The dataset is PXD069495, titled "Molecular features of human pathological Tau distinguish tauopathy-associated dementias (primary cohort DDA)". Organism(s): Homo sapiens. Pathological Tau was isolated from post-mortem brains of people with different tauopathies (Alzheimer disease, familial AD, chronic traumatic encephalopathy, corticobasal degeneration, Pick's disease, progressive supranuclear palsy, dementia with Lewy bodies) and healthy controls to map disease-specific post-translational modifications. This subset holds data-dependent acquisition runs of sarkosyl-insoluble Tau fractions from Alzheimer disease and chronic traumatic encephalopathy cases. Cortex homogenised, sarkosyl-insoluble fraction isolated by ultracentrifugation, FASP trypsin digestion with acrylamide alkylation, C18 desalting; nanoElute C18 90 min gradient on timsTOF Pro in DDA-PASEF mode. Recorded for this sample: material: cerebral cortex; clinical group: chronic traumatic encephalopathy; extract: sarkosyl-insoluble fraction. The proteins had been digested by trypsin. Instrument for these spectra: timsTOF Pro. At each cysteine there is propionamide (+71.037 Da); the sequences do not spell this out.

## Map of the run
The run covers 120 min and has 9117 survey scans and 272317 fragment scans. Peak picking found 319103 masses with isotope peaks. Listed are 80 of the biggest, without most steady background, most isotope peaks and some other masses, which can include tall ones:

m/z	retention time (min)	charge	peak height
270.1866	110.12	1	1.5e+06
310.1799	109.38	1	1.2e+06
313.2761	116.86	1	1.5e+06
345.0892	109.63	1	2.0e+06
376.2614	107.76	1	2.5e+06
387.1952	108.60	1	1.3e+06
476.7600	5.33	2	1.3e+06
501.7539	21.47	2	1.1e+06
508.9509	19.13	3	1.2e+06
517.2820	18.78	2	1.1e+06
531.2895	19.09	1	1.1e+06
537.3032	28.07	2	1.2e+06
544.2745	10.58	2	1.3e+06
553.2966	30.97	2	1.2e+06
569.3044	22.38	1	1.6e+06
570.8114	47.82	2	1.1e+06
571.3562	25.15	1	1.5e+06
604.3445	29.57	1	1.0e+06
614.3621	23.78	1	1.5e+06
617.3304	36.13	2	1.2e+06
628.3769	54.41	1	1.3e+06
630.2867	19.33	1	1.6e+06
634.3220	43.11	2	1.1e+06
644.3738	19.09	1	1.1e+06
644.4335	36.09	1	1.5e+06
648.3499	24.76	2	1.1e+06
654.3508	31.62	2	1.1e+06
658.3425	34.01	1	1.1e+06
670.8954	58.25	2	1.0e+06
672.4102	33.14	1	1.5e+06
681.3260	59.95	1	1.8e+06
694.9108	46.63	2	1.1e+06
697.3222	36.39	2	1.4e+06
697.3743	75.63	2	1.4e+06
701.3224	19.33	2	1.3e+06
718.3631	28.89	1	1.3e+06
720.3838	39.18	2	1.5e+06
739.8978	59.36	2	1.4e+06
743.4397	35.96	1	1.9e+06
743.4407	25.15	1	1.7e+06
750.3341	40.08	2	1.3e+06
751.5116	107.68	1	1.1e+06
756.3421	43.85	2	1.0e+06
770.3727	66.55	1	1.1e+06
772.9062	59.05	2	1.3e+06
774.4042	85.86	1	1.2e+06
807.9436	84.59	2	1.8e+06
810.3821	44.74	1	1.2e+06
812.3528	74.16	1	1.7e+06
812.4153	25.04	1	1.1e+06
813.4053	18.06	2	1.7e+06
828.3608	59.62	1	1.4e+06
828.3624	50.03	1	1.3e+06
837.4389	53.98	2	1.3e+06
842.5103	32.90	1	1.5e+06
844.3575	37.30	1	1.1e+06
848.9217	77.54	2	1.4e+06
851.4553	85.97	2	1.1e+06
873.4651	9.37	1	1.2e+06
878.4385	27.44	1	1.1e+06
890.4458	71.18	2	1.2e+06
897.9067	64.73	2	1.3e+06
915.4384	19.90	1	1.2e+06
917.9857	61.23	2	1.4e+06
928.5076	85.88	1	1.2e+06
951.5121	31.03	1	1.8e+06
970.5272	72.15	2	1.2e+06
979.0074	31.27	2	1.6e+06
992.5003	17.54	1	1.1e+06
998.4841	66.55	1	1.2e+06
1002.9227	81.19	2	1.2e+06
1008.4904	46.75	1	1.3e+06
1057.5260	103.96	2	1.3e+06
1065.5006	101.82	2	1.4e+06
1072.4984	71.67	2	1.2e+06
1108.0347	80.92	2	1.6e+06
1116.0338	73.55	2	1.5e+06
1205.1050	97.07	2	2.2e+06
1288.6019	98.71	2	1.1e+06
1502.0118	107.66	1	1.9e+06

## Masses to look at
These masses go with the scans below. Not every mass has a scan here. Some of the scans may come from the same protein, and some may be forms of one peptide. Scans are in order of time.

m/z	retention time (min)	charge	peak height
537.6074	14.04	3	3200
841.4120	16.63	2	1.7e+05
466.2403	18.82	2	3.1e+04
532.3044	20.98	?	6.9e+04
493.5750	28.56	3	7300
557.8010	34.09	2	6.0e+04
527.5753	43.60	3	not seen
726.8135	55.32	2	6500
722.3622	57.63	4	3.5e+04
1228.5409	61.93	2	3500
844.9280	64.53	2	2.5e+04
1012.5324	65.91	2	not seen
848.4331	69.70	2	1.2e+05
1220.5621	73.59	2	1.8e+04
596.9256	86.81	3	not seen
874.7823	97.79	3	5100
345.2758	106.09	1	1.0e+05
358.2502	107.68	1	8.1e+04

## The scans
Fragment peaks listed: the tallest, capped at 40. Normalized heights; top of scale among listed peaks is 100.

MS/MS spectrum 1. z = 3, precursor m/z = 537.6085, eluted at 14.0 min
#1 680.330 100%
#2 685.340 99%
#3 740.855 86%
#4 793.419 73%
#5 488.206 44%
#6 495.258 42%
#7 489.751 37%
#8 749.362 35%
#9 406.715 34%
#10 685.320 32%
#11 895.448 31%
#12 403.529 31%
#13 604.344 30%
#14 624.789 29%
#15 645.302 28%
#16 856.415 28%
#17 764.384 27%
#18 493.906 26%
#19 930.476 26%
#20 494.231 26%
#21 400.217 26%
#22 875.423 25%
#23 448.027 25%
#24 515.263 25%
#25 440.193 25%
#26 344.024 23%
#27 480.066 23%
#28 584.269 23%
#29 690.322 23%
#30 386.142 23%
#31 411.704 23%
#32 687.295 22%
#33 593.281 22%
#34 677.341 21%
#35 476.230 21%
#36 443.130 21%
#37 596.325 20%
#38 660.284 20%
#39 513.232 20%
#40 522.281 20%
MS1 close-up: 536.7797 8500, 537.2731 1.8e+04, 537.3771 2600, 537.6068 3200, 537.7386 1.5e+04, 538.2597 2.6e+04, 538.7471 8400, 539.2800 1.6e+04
Potential peptides:
1) IQGGTSHHLGQNFSK	0.90
From: Bifunctional glutamate/proline--tRNA ligase (EPRS1, P07814)
Assigned peaks: 495.258 (y4) | 680.330 (y6) | 685.340 (y13²⁺) | 740.855 (y14-NH3²⁺) | 749.362 (y14²⁺) | 793.419 (y7) | 930.476 (y8)

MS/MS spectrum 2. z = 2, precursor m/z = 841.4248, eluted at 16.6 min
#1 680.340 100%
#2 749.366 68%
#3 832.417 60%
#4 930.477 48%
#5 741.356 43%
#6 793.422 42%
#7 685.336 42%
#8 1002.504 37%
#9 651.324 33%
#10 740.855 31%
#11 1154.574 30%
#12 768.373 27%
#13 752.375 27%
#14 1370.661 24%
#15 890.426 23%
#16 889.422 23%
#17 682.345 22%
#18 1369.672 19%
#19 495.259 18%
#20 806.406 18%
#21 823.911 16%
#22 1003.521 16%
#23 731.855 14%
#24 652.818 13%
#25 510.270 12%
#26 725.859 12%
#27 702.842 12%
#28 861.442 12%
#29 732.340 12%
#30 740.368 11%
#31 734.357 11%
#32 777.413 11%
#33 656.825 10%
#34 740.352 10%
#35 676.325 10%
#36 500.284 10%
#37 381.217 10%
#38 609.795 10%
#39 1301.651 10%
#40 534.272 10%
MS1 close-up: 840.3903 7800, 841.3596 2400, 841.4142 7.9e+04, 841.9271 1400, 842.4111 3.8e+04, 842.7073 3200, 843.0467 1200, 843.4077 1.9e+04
Against scan 1, the neutral mass is about 71.03 Da heavier. Shared peaks include scan 1's y4, y6, y7, y8, y13²⁺ and y14²⁺.
Potential peptides:
1) AIQGGTSHHLGQNFSK	0.99
From: Bifunctional glutamate/proline--tRNA ligase (EPRS1, P07814)
Assigned peaks: 381.217 (y3) | 495.259 (y4) | 510.270 (b6-H2O) | 534.272 (y9²⁺) | 651.324 (b13²⁺) | 656.825 (y12²⁺) | 676.325 (y13-H2O²⁺) | 680.340 (y6) | 685.336 (y13²⁺) | 734.357 (b8-H2O) | 740.352 (y14-H2O²⁺) | 740.855 (y14-NH3²⁺) | 741.356 (y14-NH3²⁺+i) | 749.366 (y14²⁺) | 752.375 (b8) | 768.373 (b15²⁺) | 793.422 (y7) | 832.417 (precursor-H2O²⁺) | 889.422 (b9) | 890.426 (b9+i) | 930.477 (y8) | 1002.504 (b10) | 1154.574 (y10) | 1301.651 (b13) | 1369.672 (y13)

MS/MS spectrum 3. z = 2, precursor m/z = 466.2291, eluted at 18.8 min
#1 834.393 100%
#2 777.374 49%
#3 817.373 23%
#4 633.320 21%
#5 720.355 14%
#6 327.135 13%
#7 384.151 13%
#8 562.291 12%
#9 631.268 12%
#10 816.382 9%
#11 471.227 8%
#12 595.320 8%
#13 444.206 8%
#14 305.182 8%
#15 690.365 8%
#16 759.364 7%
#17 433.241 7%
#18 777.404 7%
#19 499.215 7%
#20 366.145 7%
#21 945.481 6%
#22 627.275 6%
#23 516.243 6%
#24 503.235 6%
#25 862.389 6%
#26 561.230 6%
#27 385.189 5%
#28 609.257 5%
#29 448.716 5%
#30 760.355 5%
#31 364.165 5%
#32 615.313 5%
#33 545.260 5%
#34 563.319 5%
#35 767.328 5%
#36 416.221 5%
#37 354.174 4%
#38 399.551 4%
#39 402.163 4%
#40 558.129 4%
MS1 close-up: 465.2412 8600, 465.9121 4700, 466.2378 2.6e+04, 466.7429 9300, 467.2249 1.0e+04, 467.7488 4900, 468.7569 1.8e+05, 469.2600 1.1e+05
Potential peptides:
1) PGGSAEQTGK	0.99
From: Protein piccolo (PCLO, Q9Y6V0)
Assigned peaks: 305.182 (y3) | 433.241 (y4) | 499.215 (b6) | 545.260 (y5-NH3) | 609.257 (b7-H2O) | 615.313 (y6-H2O) | 627.275 (b7) | 633.320 (y6) | 720.355 (y7) | 759.364 (y8-H2O) | 767.328 (b9-H2O) | 777.374 (y8) | 816.382 (y9-H2O) | 817.373 (y9-NH3) | 834.393 (y9)

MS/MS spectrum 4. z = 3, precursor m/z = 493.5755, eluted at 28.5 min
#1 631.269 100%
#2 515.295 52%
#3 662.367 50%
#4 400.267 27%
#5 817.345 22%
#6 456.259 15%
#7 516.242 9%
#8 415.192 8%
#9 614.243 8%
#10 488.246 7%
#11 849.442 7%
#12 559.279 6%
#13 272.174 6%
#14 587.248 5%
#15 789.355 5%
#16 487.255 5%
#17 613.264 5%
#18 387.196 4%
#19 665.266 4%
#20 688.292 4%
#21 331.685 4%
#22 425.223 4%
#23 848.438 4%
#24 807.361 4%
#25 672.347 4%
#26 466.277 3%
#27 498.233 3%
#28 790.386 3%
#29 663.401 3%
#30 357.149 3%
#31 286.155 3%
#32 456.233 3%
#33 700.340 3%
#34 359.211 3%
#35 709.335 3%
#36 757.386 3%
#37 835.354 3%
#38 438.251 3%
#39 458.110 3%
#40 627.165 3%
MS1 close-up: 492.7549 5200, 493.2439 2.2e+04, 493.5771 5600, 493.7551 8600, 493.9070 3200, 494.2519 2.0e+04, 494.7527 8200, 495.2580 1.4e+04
Potential peptides:
1) REETDWFDKPR	0.99
From: Protein piccolo (PCLO, Q9Y6V0)
Assigned peaks: 272.174 (y2) | 286.155 (b2) | 331.685 (y5²⁺) | 387.196 (a3) | 400.267 (y3) | 415.192 (b3) | 488.246 (a4) | 498.233 (b4-H2O) | 515.295 (y4) | 516.242 (b4) | 613.264 (b5-H2O) | 614.243 (b5-NH3) | 631.269 (b5) | 662.367 (y5) | 789.355 (a6) | 817.345 (b6) | 848.438 (y6)

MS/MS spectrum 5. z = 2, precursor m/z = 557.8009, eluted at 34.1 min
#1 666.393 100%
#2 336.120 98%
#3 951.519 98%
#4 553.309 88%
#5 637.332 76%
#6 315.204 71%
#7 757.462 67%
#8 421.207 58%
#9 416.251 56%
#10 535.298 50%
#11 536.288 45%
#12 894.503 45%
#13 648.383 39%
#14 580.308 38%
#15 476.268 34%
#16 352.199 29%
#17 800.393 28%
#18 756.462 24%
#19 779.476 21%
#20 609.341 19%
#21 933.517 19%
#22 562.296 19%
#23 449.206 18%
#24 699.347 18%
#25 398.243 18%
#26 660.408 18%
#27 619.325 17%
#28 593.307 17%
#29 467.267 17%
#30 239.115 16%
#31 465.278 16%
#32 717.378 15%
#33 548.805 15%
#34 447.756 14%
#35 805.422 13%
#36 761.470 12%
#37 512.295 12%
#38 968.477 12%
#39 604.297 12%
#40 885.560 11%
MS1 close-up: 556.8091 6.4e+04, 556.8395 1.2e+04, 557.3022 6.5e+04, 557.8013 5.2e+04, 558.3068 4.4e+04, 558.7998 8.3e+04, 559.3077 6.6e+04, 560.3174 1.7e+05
Potential peptides:
1) LHTLDTCLK	0.45
2) other	0.55
From: FAST kinase domain-containing protein 2, mitochondrial (FASTKD2, Q9NYY8), if the peptide is right
Assigned peaks: 352.199 (b3) | 465.278 (b4) | 535.298 (y4) | 548.805 (precursor-H2O²⁺) | 562.296 (b5-H2O) | 580.308 (b5) | 968.477 (b8)

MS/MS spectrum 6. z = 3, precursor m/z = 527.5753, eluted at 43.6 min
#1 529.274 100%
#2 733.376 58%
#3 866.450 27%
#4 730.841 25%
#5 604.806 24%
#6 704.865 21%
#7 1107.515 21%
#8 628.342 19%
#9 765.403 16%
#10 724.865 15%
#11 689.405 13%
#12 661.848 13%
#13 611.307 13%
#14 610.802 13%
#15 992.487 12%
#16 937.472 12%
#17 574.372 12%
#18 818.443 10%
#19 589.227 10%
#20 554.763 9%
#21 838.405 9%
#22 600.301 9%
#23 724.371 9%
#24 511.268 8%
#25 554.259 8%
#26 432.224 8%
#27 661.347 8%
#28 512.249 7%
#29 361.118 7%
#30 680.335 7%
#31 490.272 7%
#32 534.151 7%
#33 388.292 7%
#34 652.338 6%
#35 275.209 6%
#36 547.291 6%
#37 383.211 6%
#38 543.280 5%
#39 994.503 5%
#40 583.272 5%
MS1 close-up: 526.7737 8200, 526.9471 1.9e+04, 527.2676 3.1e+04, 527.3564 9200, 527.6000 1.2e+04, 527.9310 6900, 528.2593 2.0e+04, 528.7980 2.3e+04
Potential peptides:
1) CGEIDCEDWIKK	0.99
From: Bifunctional glutamate/proline--tRNA ligase (EPRS1, P07814)
Assigned peaks: 275.209 (y2) | 361.118 (b3) | 388.292 (y3) | 534.151 (DCED internal) | 554.259 (y8²⁺) | 554.763 (y8²⁺+i) | 574.372 (y4) | 589.227 (b5) | 610.802 (y9²⁺) | 611.307 (y9²⁺+i) | 689.405 (y5) | 818.443 (y6) | 992.487 (y7) | 1107.515 (y8)

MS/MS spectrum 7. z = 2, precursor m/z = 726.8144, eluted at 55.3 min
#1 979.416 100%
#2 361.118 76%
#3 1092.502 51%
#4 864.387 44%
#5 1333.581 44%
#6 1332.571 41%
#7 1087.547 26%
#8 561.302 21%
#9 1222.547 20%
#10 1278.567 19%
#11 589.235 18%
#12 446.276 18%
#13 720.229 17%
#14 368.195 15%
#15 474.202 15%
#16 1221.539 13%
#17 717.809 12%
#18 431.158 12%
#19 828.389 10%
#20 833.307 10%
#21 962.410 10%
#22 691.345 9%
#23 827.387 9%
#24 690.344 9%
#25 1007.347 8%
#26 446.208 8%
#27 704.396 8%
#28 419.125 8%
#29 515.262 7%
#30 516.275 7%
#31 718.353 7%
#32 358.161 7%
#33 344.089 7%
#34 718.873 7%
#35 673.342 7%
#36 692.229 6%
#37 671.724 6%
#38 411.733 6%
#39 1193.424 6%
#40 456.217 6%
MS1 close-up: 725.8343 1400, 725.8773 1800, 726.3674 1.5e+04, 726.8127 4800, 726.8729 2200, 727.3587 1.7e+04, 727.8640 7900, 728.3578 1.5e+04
Against scan 6, this peptide measures about 128.09 Da lighter. Recurring here: scan 6's b3 and b5. Moved by the same mass: scan 6's y4 to 446.276 (y3 here), y5 to 561.302 (y4 here), y6 to 690.344 (y5 here), y7 to 864.387 (y6 here), y8 to 979.416 (y7 here).
Potential peptides:
1) CGEIDCEDWIK	0.99
From: Bifunctional glutamate/proline--tRNA ligase (EPRS1, P07814)
Assigned peaks: 358.161 (EID internal) | 361.118 (b3) | 419.125 (DCE internal) | 431.158 (EDW internal) | 446.208 (a4) | 446.276 (y3) | 474.202 (b4) | 561.302 (y4) | 589.235 (b5) | 690.344 (y5) | 717.809 (precursor-H2O²⁺) | 864.387 (y6) | 979.416 (y7) | 1007.347 (b8) | 1092.502 (y8) | 1193.424 (b9) | 1221.539 (y9) | 1278.567 (y10)

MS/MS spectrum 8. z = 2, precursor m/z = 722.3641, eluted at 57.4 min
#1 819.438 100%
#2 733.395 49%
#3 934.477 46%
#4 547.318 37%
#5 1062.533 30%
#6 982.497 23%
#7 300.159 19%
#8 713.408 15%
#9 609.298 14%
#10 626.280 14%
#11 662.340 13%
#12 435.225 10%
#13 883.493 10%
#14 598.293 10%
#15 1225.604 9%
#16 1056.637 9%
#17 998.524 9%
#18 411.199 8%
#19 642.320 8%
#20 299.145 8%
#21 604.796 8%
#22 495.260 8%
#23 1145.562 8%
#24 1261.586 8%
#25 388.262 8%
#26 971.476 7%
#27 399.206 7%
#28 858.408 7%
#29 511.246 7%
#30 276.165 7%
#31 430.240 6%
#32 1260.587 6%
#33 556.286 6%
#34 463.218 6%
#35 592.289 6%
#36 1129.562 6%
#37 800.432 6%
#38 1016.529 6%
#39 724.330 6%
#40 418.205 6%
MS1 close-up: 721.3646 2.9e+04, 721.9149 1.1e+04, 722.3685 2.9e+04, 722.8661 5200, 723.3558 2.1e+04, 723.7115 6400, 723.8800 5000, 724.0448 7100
Potential peptides:
1) FAYQNSWGLTTR	0.90
From: Bifunctional glutamate/proline--tRNA ligase (EPRS1, P07814)
Assigned peaks: 276.165 (y2) | 547.318 (y5) | 604.796 (y10-NH3²⁺) | 733.395 (y6) | 934.477 (y8) | 1062.533 (y9) | 1225.604 (y10)

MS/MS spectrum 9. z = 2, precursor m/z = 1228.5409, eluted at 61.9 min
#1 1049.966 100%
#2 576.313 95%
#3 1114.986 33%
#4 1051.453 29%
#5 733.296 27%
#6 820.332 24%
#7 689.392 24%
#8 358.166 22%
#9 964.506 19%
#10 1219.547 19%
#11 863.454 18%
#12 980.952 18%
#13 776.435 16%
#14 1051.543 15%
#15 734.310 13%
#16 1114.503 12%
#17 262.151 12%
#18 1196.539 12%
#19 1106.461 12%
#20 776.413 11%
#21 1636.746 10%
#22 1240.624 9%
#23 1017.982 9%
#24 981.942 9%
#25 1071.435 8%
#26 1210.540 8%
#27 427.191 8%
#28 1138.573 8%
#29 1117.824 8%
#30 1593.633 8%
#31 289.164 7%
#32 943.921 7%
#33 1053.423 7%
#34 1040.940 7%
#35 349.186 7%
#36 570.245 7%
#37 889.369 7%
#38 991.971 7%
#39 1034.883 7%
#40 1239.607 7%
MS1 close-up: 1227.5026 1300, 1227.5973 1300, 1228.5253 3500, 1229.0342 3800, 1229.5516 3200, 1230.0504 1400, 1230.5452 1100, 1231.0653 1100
Potential peptides:
1) DLEPDYSSYM[Oxidation]TSSTSSIGGISSR	0.99
From: Protein piccolo (PCLO, Q9Y6V0)
Assigned peaks: 262.151 (y2) | 349.186 (y3) | 358.166 (b3) | 570.245 (b5) | 576.313 (y6) | 689.392 (y7) | 733.296 (b6) | 776.435 (y8) | 820.332 (b7) | 863.454 (y9) | 889.369 (b8-H2O) | 943.921 (y18²⁺) | 964.506 (y10) | 1040.940 (y20-H2O²⁺) | 1049.966 (y20²⁺) | 1051.543 (y11) | 1114.503 (y21²⁺) | 1138.573 (y12) | 1196.539 (precursor-CH4SO²⁺) | 1219.547 (precursor-H2O²⁺) | 1239.607 (y13) | 1593.633 (b14) | 1636.746 (y16)

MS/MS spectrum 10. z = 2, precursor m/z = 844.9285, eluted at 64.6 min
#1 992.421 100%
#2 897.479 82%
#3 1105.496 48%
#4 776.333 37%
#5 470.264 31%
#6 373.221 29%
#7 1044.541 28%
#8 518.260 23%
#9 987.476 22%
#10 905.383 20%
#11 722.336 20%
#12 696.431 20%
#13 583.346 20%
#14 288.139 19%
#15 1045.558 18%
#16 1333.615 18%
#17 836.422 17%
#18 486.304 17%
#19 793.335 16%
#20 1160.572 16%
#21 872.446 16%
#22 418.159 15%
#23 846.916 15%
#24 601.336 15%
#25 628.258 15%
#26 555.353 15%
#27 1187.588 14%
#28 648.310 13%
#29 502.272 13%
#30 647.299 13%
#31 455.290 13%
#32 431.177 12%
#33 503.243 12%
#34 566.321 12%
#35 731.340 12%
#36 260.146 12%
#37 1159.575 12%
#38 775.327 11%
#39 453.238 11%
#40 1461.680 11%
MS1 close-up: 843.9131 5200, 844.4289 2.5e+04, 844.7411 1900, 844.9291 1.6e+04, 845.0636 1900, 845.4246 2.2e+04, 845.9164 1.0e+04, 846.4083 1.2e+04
Potential peptides:
1) LLQDLLSEEENQEK with an M+1 precursor	0.90
From: Serine/threonine-protein kinase BRSK2 (BRSK2, Q8IWQ3)
Assigned peaks: 453.238 (b4-NH3) | 470.264 (b4) | 518.260 (y4) | 555.353 (a5) | 566.321 (b5-NH3) | 583.346 (b5) | 647.299 (y5) | 696.431 (b6) | 722.336 (y12-H2O²⁺) | 731.340 (y12²⁺) | 776.333 (y6) | 905.383 (y7) | 992.421 (y8) | 1105.496 (y9) | 1333.615 (y11) | 1461.680 (y12)
Apparently also in the isolation window: SQSDLDFPGAADIPTR/2 at m/z 845.41, with 373.221 (y3) | 418.159 (b4) | 486.304 (y4) | 601.336 (y5) | 793.335 (b7) | 897.479 (y9) | 1159.575 (y11)

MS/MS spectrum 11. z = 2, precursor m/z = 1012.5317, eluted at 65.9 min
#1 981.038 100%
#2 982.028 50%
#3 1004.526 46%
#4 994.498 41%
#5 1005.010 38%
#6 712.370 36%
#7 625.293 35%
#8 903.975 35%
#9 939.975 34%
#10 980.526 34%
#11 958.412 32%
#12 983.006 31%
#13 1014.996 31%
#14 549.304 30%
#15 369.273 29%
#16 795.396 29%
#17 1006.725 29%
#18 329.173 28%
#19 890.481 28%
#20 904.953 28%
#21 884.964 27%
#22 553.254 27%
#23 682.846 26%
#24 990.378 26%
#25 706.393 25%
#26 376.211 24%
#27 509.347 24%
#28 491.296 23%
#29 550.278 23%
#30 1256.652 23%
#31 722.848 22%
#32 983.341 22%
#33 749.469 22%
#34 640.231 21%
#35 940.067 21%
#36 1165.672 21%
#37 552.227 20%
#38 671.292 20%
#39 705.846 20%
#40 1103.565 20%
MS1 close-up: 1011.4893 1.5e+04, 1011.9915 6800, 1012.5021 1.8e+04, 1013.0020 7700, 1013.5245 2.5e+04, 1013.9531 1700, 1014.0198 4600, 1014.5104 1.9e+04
Potential peptides:
1) PIAIRPTSETVM[Oxidation]YPAYAK	0.70
2) other	0.30
From: Bifunctional glutamate/proline--tRNA ligase (EPRS1, P07814), if the peptide is right
Assigned peaks: 549.304 (y5) | 712.370 (y6) | 749.469 (b7) | 903.975 (b16²⁺) | 1165.672 (b11)

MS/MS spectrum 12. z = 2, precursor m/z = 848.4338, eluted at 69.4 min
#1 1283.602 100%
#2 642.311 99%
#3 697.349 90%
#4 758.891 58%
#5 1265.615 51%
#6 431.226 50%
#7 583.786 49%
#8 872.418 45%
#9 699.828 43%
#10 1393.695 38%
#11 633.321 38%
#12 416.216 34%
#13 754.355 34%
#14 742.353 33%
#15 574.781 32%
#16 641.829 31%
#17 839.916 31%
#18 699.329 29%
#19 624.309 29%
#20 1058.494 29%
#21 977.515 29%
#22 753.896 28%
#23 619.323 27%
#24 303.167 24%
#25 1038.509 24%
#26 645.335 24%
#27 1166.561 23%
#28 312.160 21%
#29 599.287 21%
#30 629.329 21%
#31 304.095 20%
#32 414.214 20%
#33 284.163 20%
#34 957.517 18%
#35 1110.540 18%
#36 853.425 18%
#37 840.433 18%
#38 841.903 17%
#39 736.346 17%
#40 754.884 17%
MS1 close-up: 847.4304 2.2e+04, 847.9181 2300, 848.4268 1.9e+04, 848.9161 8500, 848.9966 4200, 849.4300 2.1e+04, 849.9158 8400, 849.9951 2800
Potential peptides:
1) ECISIHVGQAGVQIGN	0.99
From: Tubulin alpha-1B chain (TUBA1B, P68363) (or a close relative)
Assigned peaks: 303.167 (y3) | 304.095 (b2) | 431.226 (y4) | 574.781 (b11-H2O²⁺) | 583.786 (b11²⁺) | 599.287 (b5-H2O) | 624.309 (b12-H2O²⁺) | 633.321 (b12²⁺) | 697.349 (b13²⁺) | 736.346 (b6-H2O) | 753.896 (b14²⁺) | 754.355 (b6) | 839.916 (precursor-NH3²⁺) | 853.425 (b7) | 1038.509 (b9) | 1166.561 (b11) | 1265.615 (b12) | 1393.695 (b13)

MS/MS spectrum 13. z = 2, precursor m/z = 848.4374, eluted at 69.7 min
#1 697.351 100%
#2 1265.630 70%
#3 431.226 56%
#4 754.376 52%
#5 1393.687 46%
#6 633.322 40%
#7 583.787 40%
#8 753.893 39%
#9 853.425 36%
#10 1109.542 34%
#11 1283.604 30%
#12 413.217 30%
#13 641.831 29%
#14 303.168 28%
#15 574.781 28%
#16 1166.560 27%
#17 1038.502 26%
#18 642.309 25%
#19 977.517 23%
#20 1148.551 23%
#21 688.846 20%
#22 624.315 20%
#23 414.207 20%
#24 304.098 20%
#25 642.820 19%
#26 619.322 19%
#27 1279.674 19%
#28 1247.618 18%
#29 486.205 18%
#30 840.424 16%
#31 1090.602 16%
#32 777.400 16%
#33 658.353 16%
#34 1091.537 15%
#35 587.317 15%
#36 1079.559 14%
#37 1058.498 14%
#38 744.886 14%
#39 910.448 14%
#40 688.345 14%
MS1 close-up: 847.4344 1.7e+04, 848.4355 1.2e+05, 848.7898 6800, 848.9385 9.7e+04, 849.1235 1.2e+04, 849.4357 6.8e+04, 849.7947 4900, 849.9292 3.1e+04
The same precursor as scan 12 and at about the same time. Recurring here: that scan's b11²⁺, b12, b12²⁺, b13, b13²⁺, b14²⁺, y3 and y4.
Potential peptides:
1) ECISIHVGQAGVQIGN	0.99
From: Tubulin alpha-1B chain (TUBA1B, P68363) (or a close relative)
Assigned peaks: 303.168 (y3) | 304.098 (b2) | 413.217 (y4-H2O) | 431.226 (y4) | 486.205 (b4-H2O) | 574.781 (b11-H2O²⁺) | 583.787 (b11²⁺) | 587.317 (y6) | 624.315 (b12-H2O²⁺) | 633.322 (b12²⁺) | 658.353 (y7) | 688.345 (b13-H2O²⁺) | 688.846 (b13-NH3²⁺) | 697.351 (b13²⁺) | 744.886 (b14-H2O²⁺) | 753.893 (b14²⁺) | 853.425 (b7) | 910.448 (b8) | 1038.502 (b9) | 1079.559 (y11) | 1091.537 (b10-H2O) | 1109.542 (b10) | 1148.551 (b11-H2O) | 1166.560 (b11) | 1247.618 (b12-H2O) | 1265.630 (b12) | 1279.674 (y13) | 1393.687 (b13)

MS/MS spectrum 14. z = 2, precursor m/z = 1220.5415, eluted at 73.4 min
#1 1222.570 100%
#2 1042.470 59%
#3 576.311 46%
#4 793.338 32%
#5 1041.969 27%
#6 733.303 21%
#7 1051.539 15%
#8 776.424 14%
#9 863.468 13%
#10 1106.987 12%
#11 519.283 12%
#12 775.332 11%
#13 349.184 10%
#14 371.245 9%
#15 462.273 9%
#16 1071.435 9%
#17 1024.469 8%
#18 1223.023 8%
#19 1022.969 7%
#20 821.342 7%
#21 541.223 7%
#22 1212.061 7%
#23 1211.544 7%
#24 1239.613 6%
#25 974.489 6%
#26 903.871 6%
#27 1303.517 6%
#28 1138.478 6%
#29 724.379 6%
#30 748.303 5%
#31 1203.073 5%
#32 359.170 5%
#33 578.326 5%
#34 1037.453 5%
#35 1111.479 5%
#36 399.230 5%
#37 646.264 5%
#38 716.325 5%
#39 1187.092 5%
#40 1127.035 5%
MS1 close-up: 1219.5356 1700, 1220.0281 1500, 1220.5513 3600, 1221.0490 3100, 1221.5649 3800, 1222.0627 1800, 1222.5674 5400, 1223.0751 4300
Against scan 9, the neutral mass is about 16.00 Da lighter. Shared peaks include that scan's b6, y3, y6, y8, y9, y11 and y13. Moved by the same mass, divided by the ion's charge: scan 9's y20²⁺ to 1041.969.
Potential peptides:
1) DLEPDYSSYMTSSTSSIGGISSR	0.90
From: Protein piccolo (PCLO, Q9Y6V0)
Assigned peaks: 349.184 (y3) | 462.273 (y4) | 519.283 (y5) | 576.311 (y6) | 733.303 (b6) | 776.424 (y8) | 863.468 (y9) | 1041.969 (y20²⁺) | 1042.470 (y20²⁺+i) | 1051.539 (y11) | 1211.544 (precursor-H2O²⁺) | 1239.613 (y13)

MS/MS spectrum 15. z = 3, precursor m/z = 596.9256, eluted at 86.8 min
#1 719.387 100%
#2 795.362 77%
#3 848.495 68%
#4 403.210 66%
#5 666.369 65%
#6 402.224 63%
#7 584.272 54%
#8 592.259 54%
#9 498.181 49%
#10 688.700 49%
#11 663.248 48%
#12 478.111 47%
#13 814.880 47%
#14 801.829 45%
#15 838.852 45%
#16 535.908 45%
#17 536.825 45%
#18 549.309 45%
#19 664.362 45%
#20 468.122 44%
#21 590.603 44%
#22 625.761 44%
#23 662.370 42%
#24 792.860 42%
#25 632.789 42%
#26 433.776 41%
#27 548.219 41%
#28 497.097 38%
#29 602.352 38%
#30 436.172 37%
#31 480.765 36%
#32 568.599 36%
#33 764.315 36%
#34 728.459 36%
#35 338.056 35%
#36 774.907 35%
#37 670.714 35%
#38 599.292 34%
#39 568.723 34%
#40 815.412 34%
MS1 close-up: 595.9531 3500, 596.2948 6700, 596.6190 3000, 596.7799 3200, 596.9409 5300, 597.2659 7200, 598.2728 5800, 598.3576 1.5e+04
Potential peptides:
1) EWYDKYGPGSGDGGSGR with an M+1 precursor	0.40
2) other	0.60
From: Keratin, type I cytoskeletal 24 (KRT24, Q2M2I5) (or a close relative), a common contaminant, if the peptide is right
Assigned peaks: 592.259 (b10²⁺)

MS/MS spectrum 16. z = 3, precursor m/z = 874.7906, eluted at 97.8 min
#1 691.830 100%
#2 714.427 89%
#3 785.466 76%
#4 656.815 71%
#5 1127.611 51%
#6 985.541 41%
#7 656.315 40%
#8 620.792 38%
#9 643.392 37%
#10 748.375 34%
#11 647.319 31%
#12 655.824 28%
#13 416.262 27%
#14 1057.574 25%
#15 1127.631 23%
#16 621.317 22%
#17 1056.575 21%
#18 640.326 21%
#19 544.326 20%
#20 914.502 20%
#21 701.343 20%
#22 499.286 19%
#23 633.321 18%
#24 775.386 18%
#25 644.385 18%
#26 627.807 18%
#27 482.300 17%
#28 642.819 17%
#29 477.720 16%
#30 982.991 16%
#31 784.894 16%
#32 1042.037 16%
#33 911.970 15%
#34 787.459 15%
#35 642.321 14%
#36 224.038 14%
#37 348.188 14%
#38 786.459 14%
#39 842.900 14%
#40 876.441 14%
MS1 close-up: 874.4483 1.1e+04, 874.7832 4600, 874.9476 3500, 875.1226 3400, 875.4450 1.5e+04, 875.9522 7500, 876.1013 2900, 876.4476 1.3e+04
Potential peptides:
1) TSVTQTHLEDAGAAIAAAEAAVQQLR	0.90
From: Protein piccolo (PCLO, Q9Y6V0)
Assigned peaks: 416.262 (y3) | 544.326 (y4) | 620.792 (b12²⁺) | 643.392 (y5) | 647.319 (b13-H2O²⁺) | 656.315 (b13²⁺) | 691.830 (b14²⁺) | 714.427 (y6) | 748.375 (b15²⁺) | 775.386 (b16-NH3²⁺) | 785.466 (y7) | 914.502 (y8) | 985.541 (y9) | 1056.575 (y10) | 1057.574 (y10+i) | 1127.611 (y11)

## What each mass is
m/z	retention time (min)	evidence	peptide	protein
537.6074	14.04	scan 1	IQGGTSHHLGQNFSK	EPRS1
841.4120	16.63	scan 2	AIQGGTSHHLGQNFSK	EPRS1
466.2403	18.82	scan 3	PGGSAEQTGK	PCLO
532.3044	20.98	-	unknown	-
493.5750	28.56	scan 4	REETDWFDKPR	PCLO
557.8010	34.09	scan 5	LHTLDTCLK (only a guess)	FASTKD2, if the peptide is right
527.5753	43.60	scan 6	CGEIDCEDWIKK	EPRS1
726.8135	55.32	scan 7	CGEIDCEDWIK	EPRS1
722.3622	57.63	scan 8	FAYQNSWGLTTR	EPRS1
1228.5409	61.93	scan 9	DLEPDYSSYM[Oxidation]TSSTSSIGGISSR	PCLO
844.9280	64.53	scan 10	LLQDLLSEEENQEK with an M+1 precursor	BRSK2
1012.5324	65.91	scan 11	PIAIRPTSETVM[Oxidation]YPAYAK (uncertain)	EPRS1, if the peptide is right
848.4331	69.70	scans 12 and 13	ECISIHVGQAGVQIGN	TUBA1B (or a close relative)
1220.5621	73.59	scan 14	DLEPDYSSYMTSSTSSIGGISSR	PCLO
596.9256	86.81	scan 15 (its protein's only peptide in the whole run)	EWYDKYGPGSGDGGSGR with an M+1 precursor (only a guess)	KRT24 (or a close relative), a contaminant, if the peptide is right (rests on one peptide)
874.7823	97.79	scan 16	TSVTQTHLEDAGAAIAAAEAAVQQLR	PCLO
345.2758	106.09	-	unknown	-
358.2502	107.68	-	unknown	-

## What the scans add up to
- Scans 1, 2, 6, 7 and 8: 5 peptides of Bifunctional glutamate/proline--tRNA ligase (EPRS1, P07814). These scans cover residues 1235-1250, 1267-1278 and 1448-1459 of its 1512 residues. Scan 11 may belong here too.
- Scans 3, 4, 9, 14 and 16: 4 peptides of Protein piccolo (PCLO, Q9Y6V0). These scans cover residues 4211-4233, 4439-4449, 4539-4548 and 4902-4927 of its 5142 residues.